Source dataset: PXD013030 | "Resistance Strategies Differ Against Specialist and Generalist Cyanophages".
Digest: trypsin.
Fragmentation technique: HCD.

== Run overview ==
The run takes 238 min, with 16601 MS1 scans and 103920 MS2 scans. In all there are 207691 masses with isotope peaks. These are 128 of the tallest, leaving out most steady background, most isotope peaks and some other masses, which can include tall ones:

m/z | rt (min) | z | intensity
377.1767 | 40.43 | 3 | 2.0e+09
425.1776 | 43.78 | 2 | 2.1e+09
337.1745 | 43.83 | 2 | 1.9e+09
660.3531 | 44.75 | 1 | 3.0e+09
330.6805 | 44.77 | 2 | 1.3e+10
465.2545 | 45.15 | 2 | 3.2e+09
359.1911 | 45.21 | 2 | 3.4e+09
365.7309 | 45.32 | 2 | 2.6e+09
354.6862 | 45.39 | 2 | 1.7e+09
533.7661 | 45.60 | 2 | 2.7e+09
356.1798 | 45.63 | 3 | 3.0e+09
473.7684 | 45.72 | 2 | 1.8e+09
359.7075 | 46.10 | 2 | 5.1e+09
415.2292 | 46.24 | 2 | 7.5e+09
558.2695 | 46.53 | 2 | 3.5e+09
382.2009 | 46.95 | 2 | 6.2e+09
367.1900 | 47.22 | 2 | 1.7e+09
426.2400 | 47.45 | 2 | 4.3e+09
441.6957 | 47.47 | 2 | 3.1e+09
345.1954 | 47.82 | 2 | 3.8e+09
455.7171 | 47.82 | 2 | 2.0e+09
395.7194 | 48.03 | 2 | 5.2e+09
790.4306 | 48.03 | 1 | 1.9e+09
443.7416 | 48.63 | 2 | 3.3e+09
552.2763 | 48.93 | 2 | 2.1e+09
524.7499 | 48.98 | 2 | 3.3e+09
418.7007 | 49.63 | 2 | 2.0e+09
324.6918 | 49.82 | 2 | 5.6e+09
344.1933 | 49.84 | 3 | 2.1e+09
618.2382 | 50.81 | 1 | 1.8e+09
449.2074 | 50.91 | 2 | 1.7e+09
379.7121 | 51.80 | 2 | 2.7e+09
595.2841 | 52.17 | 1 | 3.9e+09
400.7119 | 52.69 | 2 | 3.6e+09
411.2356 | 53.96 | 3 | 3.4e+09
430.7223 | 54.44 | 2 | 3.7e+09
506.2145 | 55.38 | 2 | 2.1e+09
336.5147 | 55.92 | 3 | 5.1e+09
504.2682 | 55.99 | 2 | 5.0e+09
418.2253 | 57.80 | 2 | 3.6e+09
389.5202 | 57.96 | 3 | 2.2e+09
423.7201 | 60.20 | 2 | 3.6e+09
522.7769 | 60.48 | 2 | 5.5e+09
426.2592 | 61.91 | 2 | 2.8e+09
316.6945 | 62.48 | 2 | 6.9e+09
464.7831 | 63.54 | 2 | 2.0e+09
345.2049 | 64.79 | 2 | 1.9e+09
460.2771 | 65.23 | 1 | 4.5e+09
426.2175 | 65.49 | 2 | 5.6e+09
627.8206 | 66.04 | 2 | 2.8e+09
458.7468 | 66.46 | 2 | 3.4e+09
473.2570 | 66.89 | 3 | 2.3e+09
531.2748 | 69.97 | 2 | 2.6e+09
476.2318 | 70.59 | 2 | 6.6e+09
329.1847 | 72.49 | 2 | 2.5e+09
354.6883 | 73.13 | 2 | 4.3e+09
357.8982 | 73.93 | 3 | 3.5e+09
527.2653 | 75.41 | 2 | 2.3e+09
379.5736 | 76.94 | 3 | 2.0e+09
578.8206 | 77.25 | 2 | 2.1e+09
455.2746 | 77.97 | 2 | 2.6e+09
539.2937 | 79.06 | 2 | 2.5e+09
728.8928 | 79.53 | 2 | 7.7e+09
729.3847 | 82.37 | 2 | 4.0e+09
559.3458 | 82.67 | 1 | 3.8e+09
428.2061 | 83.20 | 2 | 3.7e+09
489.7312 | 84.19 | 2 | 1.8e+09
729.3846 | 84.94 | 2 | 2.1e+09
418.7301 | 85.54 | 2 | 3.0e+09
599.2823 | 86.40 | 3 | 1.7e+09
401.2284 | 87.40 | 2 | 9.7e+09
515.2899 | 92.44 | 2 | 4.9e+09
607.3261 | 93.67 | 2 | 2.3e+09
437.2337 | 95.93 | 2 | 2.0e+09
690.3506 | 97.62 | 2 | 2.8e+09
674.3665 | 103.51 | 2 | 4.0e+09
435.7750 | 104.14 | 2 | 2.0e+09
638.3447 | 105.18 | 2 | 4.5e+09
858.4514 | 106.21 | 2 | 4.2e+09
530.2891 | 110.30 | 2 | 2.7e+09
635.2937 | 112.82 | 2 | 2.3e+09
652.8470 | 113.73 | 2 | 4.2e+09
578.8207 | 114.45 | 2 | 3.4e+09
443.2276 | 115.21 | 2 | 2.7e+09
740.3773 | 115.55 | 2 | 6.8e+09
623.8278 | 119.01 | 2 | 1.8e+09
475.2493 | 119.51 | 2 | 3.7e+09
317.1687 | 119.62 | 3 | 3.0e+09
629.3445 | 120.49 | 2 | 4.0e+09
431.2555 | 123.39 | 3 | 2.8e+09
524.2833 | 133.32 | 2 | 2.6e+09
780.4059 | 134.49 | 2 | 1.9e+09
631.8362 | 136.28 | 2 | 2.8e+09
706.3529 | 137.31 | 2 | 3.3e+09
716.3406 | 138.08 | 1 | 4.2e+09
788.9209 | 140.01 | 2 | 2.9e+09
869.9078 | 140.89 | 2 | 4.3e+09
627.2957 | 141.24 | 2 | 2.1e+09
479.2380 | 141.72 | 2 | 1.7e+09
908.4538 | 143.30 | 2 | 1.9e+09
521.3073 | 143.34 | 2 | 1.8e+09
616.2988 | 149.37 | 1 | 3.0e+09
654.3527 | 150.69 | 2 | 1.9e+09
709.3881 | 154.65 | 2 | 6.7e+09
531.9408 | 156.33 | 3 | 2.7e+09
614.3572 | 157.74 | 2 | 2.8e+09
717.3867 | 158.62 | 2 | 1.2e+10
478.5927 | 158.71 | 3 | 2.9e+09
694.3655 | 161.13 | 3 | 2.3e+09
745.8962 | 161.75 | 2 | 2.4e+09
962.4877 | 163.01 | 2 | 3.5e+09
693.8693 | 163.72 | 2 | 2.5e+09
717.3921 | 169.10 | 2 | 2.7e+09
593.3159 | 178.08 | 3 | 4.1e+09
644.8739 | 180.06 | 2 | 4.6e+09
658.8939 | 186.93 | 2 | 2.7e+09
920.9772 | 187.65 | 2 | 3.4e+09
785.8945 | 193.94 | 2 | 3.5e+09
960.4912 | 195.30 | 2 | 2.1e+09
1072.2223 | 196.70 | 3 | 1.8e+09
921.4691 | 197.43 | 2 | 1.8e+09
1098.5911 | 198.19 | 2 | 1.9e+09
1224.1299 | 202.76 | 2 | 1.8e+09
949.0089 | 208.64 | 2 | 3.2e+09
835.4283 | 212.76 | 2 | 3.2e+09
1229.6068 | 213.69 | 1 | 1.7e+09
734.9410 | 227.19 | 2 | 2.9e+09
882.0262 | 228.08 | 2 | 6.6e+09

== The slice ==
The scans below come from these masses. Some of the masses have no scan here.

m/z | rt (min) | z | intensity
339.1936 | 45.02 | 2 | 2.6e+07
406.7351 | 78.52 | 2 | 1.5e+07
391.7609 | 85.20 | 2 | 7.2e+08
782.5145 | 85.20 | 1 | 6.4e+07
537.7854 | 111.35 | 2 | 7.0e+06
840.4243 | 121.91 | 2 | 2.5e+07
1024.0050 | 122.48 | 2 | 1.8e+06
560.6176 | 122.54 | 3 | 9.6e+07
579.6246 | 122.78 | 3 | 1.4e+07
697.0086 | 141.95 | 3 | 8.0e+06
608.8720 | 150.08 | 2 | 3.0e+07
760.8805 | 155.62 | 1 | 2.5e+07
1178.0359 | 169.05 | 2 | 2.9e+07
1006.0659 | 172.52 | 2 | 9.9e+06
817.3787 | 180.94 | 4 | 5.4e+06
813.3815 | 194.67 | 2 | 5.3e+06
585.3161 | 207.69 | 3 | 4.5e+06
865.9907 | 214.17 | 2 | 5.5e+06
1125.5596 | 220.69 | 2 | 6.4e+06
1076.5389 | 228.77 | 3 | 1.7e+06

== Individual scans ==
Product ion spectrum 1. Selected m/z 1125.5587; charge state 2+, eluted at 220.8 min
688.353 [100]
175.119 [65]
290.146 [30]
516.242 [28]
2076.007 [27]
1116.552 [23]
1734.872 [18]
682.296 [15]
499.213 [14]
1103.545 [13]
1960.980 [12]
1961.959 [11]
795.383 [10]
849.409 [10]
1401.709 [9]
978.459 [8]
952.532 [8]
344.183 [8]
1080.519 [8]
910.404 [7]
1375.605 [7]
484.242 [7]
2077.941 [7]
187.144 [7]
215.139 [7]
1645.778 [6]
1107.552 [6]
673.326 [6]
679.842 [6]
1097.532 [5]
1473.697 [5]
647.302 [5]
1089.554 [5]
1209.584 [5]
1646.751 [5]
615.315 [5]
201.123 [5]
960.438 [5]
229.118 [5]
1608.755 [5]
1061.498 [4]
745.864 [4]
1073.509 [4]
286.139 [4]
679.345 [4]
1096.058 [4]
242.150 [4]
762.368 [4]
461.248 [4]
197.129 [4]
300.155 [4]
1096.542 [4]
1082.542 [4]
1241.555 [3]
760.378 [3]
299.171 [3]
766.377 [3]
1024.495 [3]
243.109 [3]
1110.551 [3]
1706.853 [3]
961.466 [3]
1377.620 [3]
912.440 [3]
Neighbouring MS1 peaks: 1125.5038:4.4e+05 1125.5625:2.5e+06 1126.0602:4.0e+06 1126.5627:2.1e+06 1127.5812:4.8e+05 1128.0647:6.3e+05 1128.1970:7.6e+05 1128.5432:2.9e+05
Call: (-17.03)-QTTLGYIDQLRESFVPEDR
P(correct): 99%
Identified fragments: 688.353 y11++, 175.119 y1, 290.146 y2, 516.242 y4, 2076.007 b18, 1116.552 b10, 1734.872 b15, 499.213 y4-NH3, 1960.980 b17, 849.409 y7, 1401.709 b12, 978.459 y8, 484.242 b5, 187.144 TL-CO internal, 215.139 TL internal, 679.842 y11-NH3++, 1473.697 y12-NH3, 647.302 b6, 615.315 y5, 201.123 ID-CO internal, 960.438 y8-H2O, 229.118 ID internal, 745.864 y12++, 286.139 a3, 679.345 y11-H2O++, 242.150 QL internal, 762.368 y6, 197.129 VP internal, 760.378 b7, 912.440 y15++

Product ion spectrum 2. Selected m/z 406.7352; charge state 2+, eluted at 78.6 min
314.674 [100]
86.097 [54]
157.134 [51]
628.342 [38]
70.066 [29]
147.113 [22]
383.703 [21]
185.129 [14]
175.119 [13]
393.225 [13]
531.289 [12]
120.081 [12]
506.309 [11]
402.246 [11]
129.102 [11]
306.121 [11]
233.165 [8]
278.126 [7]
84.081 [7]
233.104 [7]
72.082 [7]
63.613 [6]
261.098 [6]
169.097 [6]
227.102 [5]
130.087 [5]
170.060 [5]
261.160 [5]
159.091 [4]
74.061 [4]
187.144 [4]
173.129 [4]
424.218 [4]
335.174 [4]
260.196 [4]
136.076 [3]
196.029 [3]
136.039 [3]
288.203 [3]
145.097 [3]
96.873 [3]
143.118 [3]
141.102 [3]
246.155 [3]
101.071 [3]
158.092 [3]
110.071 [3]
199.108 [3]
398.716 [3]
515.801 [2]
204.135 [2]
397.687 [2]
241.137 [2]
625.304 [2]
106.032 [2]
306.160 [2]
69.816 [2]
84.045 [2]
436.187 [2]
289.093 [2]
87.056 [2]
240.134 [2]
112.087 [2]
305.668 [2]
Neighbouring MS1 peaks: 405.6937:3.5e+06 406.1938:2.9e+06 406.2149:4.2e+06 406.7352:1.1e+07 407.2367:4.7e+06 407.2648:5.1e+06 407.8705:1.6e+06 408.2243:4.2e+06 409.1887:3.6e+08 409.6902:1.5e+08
Call: ALPENLR
P(correct): 80%
Next best: something unlisted, probability 20%
Identified fragments: 314.674 y5++, 86.097 imm L/I, 157.134 a2, 628.342 y5, 70.066 imm P, 185.129 b2, 175.119 y1, 531.289 y4, 402.246 y3, 227.102 PE internal, 288.203 y2, 158.092 y1-NH3, 199.108 PE-CO internal, 306.160 y5-NH3++, 84.045 imm E-H2O, 87.056 imm N, 112.087 imm R-NH3, 305.668 y5-H2O++

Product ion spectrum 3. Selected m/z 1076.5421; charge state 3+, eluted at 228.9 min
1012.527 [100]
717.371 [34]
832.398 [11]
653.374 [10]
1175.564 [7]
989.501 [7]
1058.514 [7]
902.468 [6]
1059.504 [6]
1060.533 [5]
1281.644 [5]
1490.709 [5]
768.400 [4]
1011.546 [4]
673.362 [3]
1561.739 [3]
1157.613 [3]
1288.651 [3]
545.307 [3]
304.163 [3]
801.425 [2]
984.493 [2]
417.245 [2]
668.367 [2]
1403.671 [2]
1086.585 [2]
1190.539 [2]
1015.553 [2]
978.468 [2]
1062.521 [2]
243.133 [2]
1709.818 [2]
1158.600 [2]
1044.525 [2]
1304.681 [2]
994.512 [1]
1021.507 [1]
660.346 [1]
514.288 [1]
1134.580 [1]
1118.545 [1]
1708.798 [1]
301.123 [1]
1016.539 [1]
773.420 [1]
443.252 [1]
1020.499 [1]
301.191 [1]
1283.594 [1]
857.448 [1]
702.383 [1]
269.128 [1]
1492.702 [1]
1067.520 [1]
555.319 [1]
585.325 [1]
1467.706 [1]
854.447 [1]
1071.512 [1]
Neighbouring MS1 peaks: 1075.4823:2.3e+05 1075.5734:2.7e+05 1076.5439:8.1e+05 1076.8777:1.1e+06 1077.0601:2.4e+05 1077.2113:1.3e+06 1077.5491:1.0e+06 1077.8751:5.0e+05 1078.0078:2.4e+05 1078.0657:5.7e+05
Call: LELAQFAELAAFSQFASDLDASTQQQLER
P(correct): 90%
Identified fragments: 1175.564 y10, 989.501 y8, 902.468 b8, 1060.533 y9, 1490.709 y13, 673.362 y5, 1561.739 y14, 1157.613 b11, 1288.651 y11, 545.307 y4, 304.163 y2, 801.425 y6, 417.245 y3, 1403.671 y12, 1086.585 b10, 1015.553 b9, 1062.521 y19-H2O++, 243.133 b2, 1304.681 b12, 1708.798 y15, 773.420 b7, 702.383 b6, 555.319 b5, 1071.512 y19++

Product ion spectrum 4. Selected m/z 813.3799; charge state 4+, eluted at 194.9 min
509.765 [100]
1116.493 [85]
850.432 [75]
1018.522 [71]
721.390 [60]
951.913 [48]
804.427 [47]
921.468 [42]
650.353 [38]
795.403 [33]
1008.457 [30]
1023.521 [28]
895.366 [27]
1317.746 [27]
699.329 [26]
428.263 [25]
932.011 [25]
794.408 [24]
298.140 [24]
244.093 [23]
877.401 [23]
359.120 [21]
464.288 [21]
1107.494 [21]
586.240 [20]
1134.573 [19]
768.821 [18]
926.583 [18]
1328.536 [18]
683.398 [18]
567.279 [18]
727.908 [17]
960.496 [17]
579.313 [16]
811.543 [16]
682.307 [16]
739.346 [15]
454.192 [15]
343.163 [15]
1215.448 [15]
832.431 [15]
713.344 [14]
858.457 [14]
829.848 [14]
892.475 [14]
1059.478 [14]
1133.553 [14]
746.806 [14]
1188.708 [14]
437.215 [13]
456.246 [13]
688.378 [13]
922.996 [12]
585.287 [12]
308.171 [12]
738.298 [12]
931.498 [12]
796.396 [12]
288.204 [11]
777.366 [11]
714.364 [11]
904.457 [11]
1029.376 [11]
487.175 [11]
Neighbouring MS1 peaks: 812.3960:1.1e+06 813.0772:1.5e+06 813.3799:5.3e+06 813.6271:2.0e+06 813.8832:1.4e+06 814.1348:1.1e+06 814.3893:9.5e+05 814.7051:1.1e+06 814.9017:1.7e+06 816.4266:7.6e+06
Call: GEAEDGHGFEGELSKDMLLTDPAEAADFVAK via the M+1 peak
P(correct): 99%
Identified fragments: 509.765 y10++, 1116.493 b21++, 850.432 y8, 1018.522 y10, 721.390 y7, 951.913 b18++, 921.468 y9, 650.353 y6, 1008.457 b19++, 895.366 b17++, 298.140 PAE internal, 464.288 y4, 1107.494 b21-H2O++, 1328.536 b13, 567.279 y11++, 579.313 y5, 343.163 AEAA internal, 1215.448 b12, 832.431 y8-H2O, 829.848 b16++, 1133.553 y11, 796.396 y15++

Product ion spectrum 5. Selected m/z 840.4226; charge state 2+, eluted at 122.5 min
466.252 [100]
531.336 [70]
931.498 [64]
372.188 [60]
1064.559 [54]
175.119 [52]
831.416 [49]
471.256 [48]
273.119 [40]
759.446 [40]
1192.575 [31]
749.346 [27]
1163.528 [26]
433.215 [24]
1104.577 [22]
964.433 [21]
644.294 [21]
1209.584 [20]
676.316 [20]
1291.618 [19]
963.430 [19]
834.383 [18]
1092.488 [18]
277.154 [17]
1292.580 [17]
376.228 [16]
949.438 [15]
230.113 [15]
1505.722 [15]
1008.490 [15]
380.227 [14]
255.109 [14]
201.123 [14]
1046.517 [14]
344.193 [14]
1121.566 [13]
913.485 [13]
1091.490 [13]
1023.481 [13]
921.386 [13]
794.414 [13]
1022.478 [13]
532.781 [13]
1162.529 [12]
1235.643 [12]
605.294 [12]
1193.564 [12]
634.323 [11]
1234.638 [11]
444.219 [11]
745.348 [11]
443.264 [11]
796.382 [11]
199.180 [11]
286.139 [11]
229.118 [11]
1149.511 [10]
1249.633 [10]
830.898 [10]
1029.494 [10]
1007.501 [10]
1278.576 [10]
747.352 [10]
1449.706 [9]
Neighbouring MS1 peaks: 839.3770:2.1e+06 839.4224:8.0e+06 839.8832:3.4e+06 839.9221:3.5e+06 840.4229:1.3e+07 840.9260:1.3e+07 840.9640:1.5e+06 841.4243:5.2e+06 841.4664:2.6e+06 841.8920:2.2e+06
Call: GSQVVYDGDLDSLRR
P(correct): 99%
Identified fragments: 466.252 y8++, 531.336 y4, 931.498 y8, 372.188 b4, 175.119 y1, 831.416 precursor-H2O++, 471.256 b5, 273.119 b3, 759.446 y6, 749.346 b7, 1209.584 y10, 1291.618 y11-NH3, 1505.722 b14, 255.109 b3-H2O, 201.123 SL internal, 1046.517 y9, 344.193 a4, 913.485 y8-H2O, 921.386 b9, 605.294 y10++, 634.323 b6, 443.264 a5, 1149.511 b11, 1029.494 y9-NH3
Likely also present: DLGTEAQESAGWGSNR, 2+, precursor 839.38. Ions: 229.118 b2, 286.139 b3, 433.215 y4, 676.316 y6, 747.352 y7, 834.383 y8, 963.430 y9, 1091.490 y10, 1162.529 y11

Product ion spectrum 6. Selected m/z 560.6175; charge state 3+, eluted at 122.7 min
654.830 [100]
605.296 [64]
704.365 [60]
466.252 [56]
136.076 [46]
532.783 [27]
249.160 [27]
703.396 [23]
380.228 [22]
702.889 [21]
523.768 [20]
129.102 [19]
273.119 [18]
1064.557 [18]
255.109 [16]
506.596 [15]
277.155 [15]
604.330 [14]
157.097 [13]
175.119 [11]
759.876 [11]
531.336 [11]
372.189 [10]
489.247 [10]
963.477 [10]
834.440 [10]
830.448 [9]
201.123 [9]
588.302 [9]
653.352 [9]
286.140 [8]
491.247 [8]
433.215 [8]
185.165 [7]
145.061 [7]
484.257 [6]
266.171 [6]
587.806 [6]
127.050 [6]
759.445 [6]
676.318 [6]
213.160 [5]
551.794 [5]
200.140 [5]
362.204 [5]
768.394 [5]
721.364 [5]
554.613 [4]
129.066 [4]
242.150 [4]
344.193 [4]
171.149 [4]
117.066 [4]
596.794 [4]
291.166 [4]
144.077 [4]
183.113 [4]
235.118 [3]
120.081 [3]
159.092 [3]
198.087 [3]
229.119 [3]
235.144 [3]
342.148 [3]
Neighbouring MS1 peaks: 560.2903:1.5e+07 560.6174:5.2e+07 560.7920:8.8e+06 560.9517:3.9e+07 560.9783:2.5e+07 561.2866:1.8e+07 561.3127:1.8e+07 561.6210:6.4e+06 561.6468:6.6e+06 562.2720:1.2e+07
Same neutral mass as scan 5, at another charge and at about the same time. Recurring here: scan 5's b3, b4, y1, y4, y6, y8++ and y10++.
Call: GSQVVYDGDLDSLRR
P(correct): 99%
Identified fragments: 654.830 y11++, 605.296 y10++, 704.365 y12++, 466.252 y8++, 136.076 imm Y, 380.228 y6++, 523.768 y9++, 273.119 b3, 255.109 b3-H2O, 175.119 y1, 759.876 y13-NH3++, 531.336 y4, 372.189 b4, 201.123 SL internal, 145.061 b2, 266.171 y4++, 127.050 b2-H2O, 759.445 y6, 768.394 y13++, 554.613 precursor-H2O+++, 344.193 a4, 117.066 a2, 183.113 SL-H2O internal, 229.119 DL internal
Likely also present: GVEMVLEASGK, 2+, precursor 560.29. Ions: 157.097 b2, 286.140 b3, 291.166 y3, 362.204 y4, 491.247 y5, 604.330 y6, 703.396 y7, 834.440 y8, 963.477 y9

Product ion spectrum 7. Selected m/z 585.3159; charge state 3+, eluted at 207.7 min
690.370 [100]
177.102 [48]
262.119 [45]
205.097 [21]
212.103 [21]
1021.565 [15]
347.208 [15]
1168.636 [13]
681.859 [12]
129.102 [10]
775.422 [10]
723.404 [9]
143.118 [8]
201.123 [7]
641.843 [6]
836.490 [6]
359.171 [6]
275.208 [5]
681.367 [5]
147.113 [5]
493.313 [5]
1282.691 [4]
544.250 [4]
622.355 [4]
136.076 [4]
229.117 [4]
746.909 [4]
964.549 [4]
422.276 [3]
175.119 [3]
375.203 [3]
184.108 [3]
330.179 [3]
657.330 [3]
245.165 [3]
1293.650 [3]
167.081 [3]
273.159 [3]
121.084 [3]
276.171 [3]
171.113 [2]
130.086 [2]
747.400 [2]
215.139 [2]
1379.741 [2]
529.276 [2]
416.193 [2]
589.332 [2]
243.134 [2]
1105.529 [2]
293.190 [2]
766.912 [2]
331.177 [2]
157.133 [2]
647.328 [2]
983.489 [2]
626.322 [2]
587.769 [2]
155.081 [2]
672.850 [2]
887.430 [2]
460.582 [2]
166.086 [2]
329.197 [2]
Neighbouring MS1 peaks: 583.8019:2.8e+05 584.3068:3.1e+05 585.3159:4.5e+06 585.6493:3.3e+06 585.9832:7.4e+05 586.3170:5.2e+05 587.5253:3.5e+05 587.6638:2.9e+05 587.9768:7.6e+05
Call: GFGLPNFGQLTEAFKK
P(correct): 99%
Identified fragments: 690.370 y12++, 177.102 a2, 262.119 b3, 205.097 b2, 212.103 PN internal, 1021.565 y9, 347.208 a4, 1168.636 y10, 681.859 y12-NH3++, 129.102 y1-H2O, 775.422 y14++, 723.404 y6, 143.118 GL-CO internal, 641.843 y11++, 836.490 y7, 359.171 PNF internal, 275.208 y2, 681.367 y12-H2O++, 147.113 y1, 493.313 y4, 544.250 PNFGQ internal, 622.355 y5, 746.909 y13++, 964.549 y8, 422.276 y3, 375.203 b4, 184.108 PN-CO internal, 276.171 FK internal, 171.113 GL internal, 130.086 y1-NH3, 215.139 LT internal, 1379.741 y12, 416.193 PNFG internal, 766.912 y14-NH3++

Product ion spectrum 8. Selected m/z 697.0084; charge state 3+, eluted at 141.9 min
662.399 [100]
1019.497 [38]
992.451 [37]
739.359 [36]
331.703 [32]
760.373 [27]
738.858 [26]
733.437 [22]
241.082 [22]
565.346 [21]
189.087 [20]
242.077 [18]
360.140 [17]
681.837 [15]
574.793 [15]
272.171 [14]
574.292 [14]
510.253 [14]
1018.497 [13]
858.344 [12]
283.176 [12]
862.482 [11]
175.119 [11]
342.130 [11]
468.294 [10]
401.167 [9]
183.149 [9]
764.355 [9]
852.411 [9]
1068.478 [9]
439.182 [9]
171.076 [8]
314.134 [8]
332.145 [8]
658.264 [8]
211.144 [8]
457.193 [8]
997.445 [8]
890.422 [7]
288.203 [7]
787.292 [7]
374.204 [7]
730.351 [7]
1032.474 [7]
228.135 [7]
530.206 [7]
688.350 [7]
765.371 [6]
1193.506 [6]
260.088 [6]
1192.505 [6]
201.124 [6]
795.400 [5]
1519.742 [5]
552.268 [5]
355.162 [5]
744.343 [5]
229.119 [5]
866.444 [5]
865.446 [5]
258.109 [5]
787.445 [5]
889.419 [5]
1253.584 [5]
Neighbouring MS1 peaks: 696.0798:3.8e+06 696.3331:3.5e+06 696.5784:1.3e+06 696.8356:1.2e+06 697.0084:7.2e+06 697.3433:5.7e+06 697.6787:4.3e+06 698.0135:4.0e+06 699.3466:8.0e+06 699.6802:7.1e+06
Call: (+42.01)-TDTPLPSTDEQEAPPPVPR
P(correct): 99%
Identified fragments: 662.399 y6, 331.703 y6++, 760.373 y14++, 733.437 y7, 241.082 b2-H2O, 565.346 y5, 189.087 ST internal, 360.140 b3, 272.171 y2, 283.176 y5++, 862.482 y8, 175.119 y1, 342.130 b3-H2O, 468.294 y4, 401.167 PSTD internal, 183.149 PL-CO internal, 439.182 b4-H2O, 171.076 ST-H2O internal, 314.134 DTP internal, 332.145 a3, 658.264 PSTDEQ internal, 211.144 PL internal, 457.193 b4, 530.206 PSTDE internal, 1519.742 y14, 552.268 b5-H2O, 865.446 y16++, 258.109 EQ internal

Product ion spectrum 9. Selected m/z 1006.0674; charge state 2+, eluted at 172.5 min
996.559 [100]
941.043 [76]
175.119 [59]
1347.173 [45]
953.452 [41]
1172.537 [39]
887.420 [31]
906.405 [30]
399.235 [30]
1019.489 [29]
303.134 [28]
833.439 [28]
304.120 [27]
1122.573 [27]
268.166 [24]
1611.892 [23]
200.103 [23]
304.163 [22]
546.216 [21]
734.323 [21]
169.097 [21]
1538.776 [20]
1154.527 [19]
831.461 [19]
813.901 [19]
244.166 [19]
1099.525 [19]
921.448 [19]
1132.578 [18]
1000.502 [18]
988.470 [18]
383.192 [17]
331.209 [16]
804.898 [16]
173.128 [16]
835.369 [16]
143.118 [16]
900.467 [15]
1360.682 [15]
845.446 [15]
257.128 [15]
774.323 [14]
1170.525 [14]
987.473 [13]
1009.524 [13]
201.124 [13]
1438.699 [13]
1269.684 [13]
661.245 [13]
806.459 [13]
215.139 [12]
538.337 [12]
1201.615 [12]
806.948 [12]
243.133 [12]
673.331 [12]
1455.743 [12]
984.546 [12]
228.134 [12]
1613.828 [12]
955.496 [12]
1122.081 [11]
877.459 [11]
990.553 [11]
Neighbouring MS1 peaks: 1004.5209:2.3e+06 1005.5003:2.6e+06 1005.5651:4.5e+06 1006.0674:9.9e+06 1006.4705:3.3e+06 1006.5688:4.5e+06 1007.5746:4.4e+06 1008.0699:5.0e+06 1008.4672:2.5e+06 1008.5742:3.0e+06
Call: ELRPGSC(+57.02)VGLVSISPGILR via the M+1 peak
P(correct): 55%
Next best: something unlisted, probability 45%
Identified fragments: 996.559 precursor-H2O++, 941.043 y18++, 175.119 y1, 399.235 b3, 268.166 PGI internal, 1611.892 y16, 806.459 y16++, 215.139 a2, 538.337 y5-NH3, 243.133 b2

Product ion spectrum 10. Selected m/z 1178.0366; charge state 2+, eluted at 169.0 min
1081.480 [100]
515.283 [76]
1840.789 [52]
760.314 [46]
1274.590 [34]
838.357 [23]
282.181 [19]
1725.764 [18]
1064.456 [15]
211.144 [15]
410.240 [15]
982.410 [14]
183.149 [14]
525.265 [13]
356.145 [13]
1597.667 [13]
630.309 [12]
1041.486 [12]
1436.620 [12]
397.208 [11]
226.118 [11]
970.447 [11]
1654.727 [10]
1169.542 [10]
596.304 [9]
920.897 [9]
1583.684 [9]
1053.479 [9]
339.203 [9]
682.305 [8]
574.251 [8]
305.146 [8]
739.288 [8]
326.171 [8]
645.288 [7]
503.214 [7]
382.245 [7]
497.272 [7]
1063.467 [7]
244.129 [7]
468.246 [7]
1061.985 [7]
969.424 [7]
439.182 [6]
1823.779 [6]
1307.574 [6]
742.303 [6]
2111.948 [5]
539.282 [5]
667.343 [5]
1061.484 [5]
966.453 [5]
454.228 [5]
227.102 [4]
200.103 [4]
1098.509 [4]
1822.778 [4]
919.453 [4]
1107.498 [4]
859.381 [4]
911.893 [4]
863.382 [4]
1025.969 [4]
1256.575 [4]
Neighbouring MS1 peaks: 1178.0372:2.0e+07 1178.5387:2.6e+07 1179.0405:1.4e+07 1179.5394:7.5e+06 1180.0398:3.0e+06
Call: DKPPEDGNEVPEEFAADPLAGAS
P(correct): 99%
Identified fragments: 1081.480 b10, 515.283 y6, 1840.789 b17, 1274.590 y13, 282.181 PLA internal, 1725.764 b16, 1064.456 b10-NH3, 211.144 PL internal, 410.240 PLAGA internal, 982.410 b9, 183.149 PL-CO internal, 356.145 PEE internal, 630.309 y7, 1436.620 b13, 397.208 ADPL internal, 226.118 b2-H2O, 1654.727 b15, 920.897 b17++, 1583.684 b14, 1053.479 a10, 339.203 PLAG internal, 682.305 b6, 574.251 PEEFA internal, 305.146 y4, 326.171 EVP internal, 645.288 b12-H2O++, 503.214 PEEF internal, 497.272 y6-H2O, 1063.467 b10-H2O, 244.129 b2, 1061.985 b20++ isotope, 969.424 b18++, 439.182 PPED internal, 1823.779 b17-H2O isotope, 1307.574 b12, 2111.948 y21, 1061.484 b20++, 227.102 b2-NH3, 200.103 AGA internal, 1822.778 b17-H2O, 919.453 y10, 911.893 b17-H2O++, 863.382 b16++, 1025.969 b19++, 1256.575 y13-H2O

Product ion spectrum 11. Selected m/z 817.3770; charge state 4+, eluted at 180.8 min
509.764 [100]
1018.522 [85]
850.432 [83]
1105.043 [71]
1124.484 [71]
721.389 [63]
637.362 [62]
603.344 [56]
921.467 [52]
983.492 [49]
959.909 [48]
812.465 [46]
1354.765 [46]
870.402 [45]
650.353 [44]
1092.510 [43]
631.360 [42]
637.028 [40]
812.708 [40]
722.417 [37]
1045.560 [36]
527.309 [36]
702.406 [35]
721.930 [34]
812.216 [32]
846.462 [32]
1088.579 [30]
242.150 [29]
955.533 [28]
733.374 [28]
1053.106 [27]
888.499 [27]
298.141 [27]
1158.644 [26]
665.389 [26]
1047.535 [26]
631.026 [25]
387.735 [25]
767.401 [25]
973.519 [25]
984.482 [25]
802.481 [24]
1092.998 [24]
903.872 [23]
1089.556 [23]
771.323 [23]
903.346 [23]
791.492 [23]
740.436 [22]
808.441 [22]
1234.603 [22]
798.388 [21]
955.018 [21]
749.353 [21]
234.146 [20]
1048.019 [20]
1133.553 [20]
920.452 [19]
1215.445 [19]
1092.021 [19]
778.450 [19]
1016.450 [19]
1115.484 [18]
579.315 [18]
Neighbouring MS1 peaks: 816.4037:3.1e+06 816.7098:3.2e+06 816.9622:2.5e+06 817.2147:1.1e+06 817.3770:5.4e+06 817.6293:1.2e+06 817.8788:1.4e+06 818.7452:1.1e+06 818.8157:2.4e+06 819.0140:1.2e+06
Call: GEAEDGHGFEGELSKDM(+15.99)LLTDPAEAADFVAK via the M+1 peak
P(correct): 90%
Identified fragments: 509.764 y10++, 1018.522 y10, 850.432 y8, 1124.484 b21++, 721.389 y7, 921.467 y9, 959.909 b18++, 650.353 y6, 298.141 PAE internal, 1234.603 y12, 1133.553 y11, 1215.445 b12, 1016.450 b19++, 1115.484 b21-H2O++, 579.315 y5

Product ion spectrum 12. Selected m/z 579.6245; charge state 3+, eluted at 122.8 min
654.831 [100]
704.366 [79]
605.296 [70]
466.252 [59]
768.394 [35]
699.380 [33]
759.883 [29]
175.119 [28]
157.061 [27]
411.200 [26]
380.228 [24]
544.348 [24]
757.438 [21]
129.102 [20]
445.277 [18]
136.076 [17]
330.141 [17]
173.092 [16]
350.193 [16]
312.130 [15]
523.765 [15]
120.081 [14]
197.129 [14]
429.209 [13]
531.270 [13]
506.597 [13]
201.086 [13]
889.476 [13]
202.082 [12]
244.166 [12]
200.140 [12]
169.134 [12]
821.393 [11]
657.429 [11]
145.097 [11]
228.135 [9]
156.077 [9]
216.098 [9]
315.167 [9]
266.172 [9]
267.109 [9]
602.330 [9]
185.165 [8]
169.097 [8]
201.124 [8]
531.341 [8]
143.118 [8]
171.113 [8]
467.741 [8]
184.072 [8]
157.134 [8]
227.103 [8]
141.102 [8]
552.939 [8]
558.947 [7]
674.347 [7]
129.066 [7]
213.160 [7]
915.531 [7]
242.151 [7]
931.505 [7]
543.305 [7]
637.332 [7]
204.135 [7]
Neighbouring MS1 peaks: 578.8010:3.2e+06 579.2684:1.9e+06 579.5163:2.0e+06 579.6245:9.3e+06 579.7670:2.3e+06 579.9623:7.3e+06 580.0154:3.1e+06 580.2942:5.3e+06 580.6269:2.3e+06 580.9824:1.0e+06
Against scan 6, this peptide measures about 57.02 Da heavier. Recurring here: scan 6's y4++, y6++, y8++, y9++, y10++, y11++, y12++ and y13++. Moved by the same mass: scan 6's b2 to 202.082, b3 to 330.141, b4 to 429.209.
Call: (+57.02)-GSQVVYDGDLDSLRR
P(correct): 70%
Next best: something unlisted, probability 30%
Identified fragments: 654.831 y11++, 704.366 y12++, 605.296 y10++, 466.252 y8++, 768.394 y13++, 759.883 y13-NH3++, 175.119 y1, 411.200 b4-H2O, 380.228 y6++, 136.076 imm Y, 330.141 b3, 312.130 b3-H2O, 523.765 y9++, 429.209 b4, 202.082 b2, 200.140 QV-CO internal, 228.135 QV internal, 216.098 SQ internal, 315.167 SQV internal, 266.172 y4++, 201.124 SL internal, 531.341 y4, 184.072 b2-H2O

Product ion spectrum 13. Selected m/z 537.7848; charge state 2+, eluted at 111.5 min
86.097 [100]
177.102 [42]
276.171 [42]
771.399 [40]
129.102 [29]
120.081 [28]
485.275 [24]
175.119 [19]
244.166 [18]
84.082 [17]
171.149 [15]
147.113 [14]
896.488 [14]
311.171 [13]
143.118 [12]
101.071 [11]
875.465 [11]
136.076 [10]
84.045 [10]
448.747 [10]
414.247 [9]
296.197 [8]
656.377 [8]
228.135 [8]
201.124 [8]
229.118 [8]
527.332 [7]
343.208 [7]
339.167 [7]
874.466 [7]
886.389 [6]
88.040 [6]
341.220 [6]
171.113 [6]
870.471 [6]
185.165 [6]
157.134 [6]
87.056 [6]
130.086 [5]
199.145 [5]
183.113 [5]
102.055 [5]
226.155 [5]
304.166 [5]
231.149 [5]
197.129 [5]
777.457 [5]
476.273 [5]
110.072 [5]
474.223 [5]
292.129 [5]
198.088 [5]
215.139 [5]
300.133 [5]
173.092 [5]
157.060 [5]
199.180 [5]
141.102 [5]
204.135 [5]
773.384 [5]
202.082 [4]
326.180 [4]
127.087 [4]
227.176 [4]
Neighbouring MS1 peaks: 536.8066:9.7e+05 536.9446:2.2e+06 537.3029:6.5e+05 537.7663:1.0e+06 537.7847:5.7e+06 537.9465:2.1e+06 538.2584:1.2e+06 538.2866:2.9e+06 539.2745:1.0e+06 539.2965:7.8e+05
Call: (+57.02)-FVDEIAPAR
P(correct): 80%
Next best: something unlisted, probability 20%
Identified fragments: 86.097 imm L/I, 177.102 a1, 276.171 a2, 771.399 y7, 120.081 imm F, 175.119 y1, 84.045 imm E-H2O, 414.247 y4, 656.377 y6, 527.332 y5, 343.208 y3, 88.040 imm D, 870.471 y8, 102.055 imm E, 304.166 b2, 326.180 y3-NH3

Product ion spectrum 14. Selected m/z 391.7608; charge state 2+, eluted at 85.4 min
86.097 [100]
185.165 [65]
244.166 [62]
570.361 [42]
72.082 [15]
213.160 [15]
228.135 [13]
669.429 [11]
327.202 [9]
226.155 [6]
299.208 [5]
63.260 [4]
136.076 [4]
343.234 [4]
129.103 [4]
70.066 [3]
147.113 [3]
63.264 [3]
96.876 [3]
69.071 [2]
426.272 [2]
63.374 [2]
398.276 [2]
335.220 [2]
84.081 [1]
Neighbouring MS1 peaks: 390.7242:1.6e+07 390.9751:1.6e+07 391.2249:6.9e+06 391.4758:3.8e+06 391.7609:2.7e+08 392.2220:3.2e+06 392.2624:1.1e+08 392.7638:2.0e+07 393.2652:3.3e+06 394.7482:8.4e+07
Call: IVGGIVPK
P(correct): 99%
Identified fragments: 86.097 imm L/I, 185.165 a2, 244.166 y2, 570.361 y6, 72.082 imm V, 213.160 b2, 228.135 GGI internal, 669.429 y7, 327.202 b4, 226.155 y2-H2O, 299.208 a4, 343.234 y3, 129.103 y1-H2O, 70.066 imm P, 147.113 y1, 335.220 y7++, 84.081 imm K-NH3

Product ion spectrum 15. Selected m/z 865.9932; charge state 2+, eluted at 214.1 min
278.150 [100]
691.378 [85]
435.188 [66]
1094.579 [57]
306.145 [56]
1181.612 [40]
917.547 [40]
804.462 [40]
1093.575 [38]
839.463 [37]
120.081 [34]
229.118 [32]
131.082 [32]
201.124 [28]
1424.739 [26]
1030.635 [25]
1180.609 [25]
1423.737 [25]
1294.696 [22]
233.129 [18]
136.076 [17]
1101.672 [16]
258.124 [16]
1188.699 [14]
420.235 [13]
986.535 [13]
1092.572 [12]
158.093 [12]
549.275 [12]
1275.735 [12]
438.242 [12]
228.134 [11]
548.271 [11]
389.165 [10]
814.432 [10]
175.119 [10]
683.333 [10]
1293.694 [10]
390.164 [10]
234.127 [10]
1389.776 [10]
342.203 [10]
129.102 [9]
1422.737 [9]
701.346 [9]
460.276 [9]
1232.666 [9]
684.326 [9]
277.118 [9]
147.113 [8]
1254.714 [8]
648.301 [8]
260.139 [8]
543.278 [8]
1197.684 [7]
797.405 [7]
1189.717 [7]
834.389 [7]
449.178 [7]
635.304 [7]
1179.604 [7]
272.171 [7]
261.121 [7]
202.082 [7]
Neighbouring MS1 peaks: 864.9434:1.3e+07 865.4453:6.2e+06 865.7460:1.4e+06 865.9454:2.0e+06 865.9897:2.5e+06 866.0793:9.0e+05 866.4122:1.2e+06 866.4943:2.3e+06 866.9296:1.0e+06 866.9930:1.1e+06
Call: DILNSSAIILPGVGSFK
P(correct): 99%
Identified fragments: 691.378 y7, 917.547 y9, 804.462 y8, 120.081 imm F, 229.118 b2, 201.124 a2, 1030.635 y10, 1101.672 y11, 1188.699 y12, 1275.735 y13, 814.432 b8, 683.333 b7-H2O, 1389.776 y14, 342.203 b3, 129.102 y1-H2O, 701.346 b7, 684.326 b7-NH3, 147.113 y1, 543.278 b5, 797.405 b8-NH3

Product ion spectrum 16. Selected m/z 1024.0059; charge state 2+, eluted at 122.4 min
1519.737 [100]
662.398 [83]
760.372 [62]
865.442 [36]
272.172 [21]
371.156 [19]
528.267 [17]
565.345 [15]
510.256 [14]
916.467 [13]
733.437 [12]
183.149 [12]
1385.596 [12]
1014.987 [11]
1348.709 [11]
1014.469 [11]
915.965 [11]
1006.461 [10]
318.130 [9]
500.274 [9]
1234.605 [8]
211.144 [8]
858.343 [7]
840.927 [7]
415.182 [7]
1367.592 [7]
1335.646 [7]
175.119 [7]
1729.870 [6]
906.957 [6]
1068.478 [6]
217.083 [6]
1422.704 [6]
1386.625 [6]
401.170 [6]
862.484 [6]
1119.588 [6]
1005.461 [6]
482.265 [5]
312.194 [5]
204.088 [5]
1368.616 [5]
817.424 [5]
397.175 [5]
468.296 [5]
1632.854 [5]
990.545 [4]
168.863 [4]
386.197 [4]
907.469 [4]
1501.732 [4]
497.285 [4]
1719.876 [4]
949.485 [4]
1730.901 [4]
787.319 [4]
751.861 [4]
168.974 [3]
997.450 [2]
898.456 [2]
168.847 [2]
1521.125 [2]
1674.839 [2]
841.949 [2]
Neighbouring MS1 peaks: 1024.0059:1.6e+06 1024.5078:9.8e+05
Compared with scan 8, this peptide measures about 42.01 Da lighter. The peaks in common include scan 8's y4, y5, y6, y7, y8, y14, y14++ and y16++. Moved by the same mass: that scan's b3 to 318.130, b4 to 415.182.
Call: TDTPLPSTDEQEAPPPVPR
P(correct): 99%
Identified fragments: 1519.737 y14, 662.398 y6, 760.372 y14++, 865.442 y16++, 272.172 y2, 528.267 b5, 565.345 y5, 510.256 b5-H2O, 916.467 y17++ isotope, 733.437 y7, 183.149 PL-CO internal, 1385.596 b13, 1014.987 precursor-H2O++, 915.965 y17++, 318.130 b3, 500.274 a5, 1234.605 y11, 211.144 PL internal, 415.182 b4, 1367.592 b13-H2O, 1335.646 y12, 175.119 y1, 1729.870 y16, 906.957 y17-H2O++, 217.083 b2, 401.170 PSTD internal, 862.484 y8, 1119.588 y10, 312.194 TPL internal, 397.175 b4-H2O, 468.296 y4, 990.545 y9, 1501.732 y14-H2O, 751.861 y14-NH3++

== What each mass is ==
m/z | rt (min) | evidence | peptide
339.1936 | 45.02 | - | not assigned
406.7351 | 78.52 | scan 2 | ALPENLR (uncertain)
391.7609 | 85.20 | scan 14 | IVGGIVPK
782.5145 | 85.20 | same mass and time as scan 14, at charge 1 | IVGGIVPK
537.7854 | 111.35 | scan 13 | (+57.02)-FVDEIAPAR (uncertain)
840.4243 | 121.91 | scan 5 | GSQVVYDGDLDSLRR
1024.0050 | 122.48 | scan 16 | TDTPLPSTDEQEAPPPVPR
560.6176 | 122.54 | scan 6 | GSQVVYDGDLDSLRR
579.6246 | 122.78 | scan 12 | (+57.02)-GSQVVYDGDLDSLRR (uncertain)
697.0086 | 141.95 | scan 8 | (+42.01)-TDTPLPSTDEQEAPPPVPR
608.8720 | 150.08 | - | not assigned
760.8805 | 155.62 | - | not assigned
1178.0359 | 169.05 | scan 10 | DKPPEDGNEVPEEFAADPLAGAS
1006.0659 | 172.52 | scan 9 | ELRPGSC(+57.02)VGLVSISPGILR via the M+1 peak (uncertain)
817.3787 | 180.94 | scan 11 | GEAEDGHGFEGELSKDM(+15.99)LLTDPAEAADFVAK via the M+1 peak
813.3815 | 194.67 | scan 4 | GEAEDGHGFEGELSKDMLLTDPAEAADFVAK via the M+1 peak
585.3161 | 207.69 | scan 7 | GFGLPNFGQLTEAFKK
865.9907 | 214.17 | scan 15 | DILNSSAIILPGVGSFK
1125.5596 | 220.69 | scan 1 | (-17.03)-QTTLGYIDQLRESFVPEDR
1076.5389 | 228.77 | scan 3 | LELAQFAELAAFSQFASDLDASTQQQLER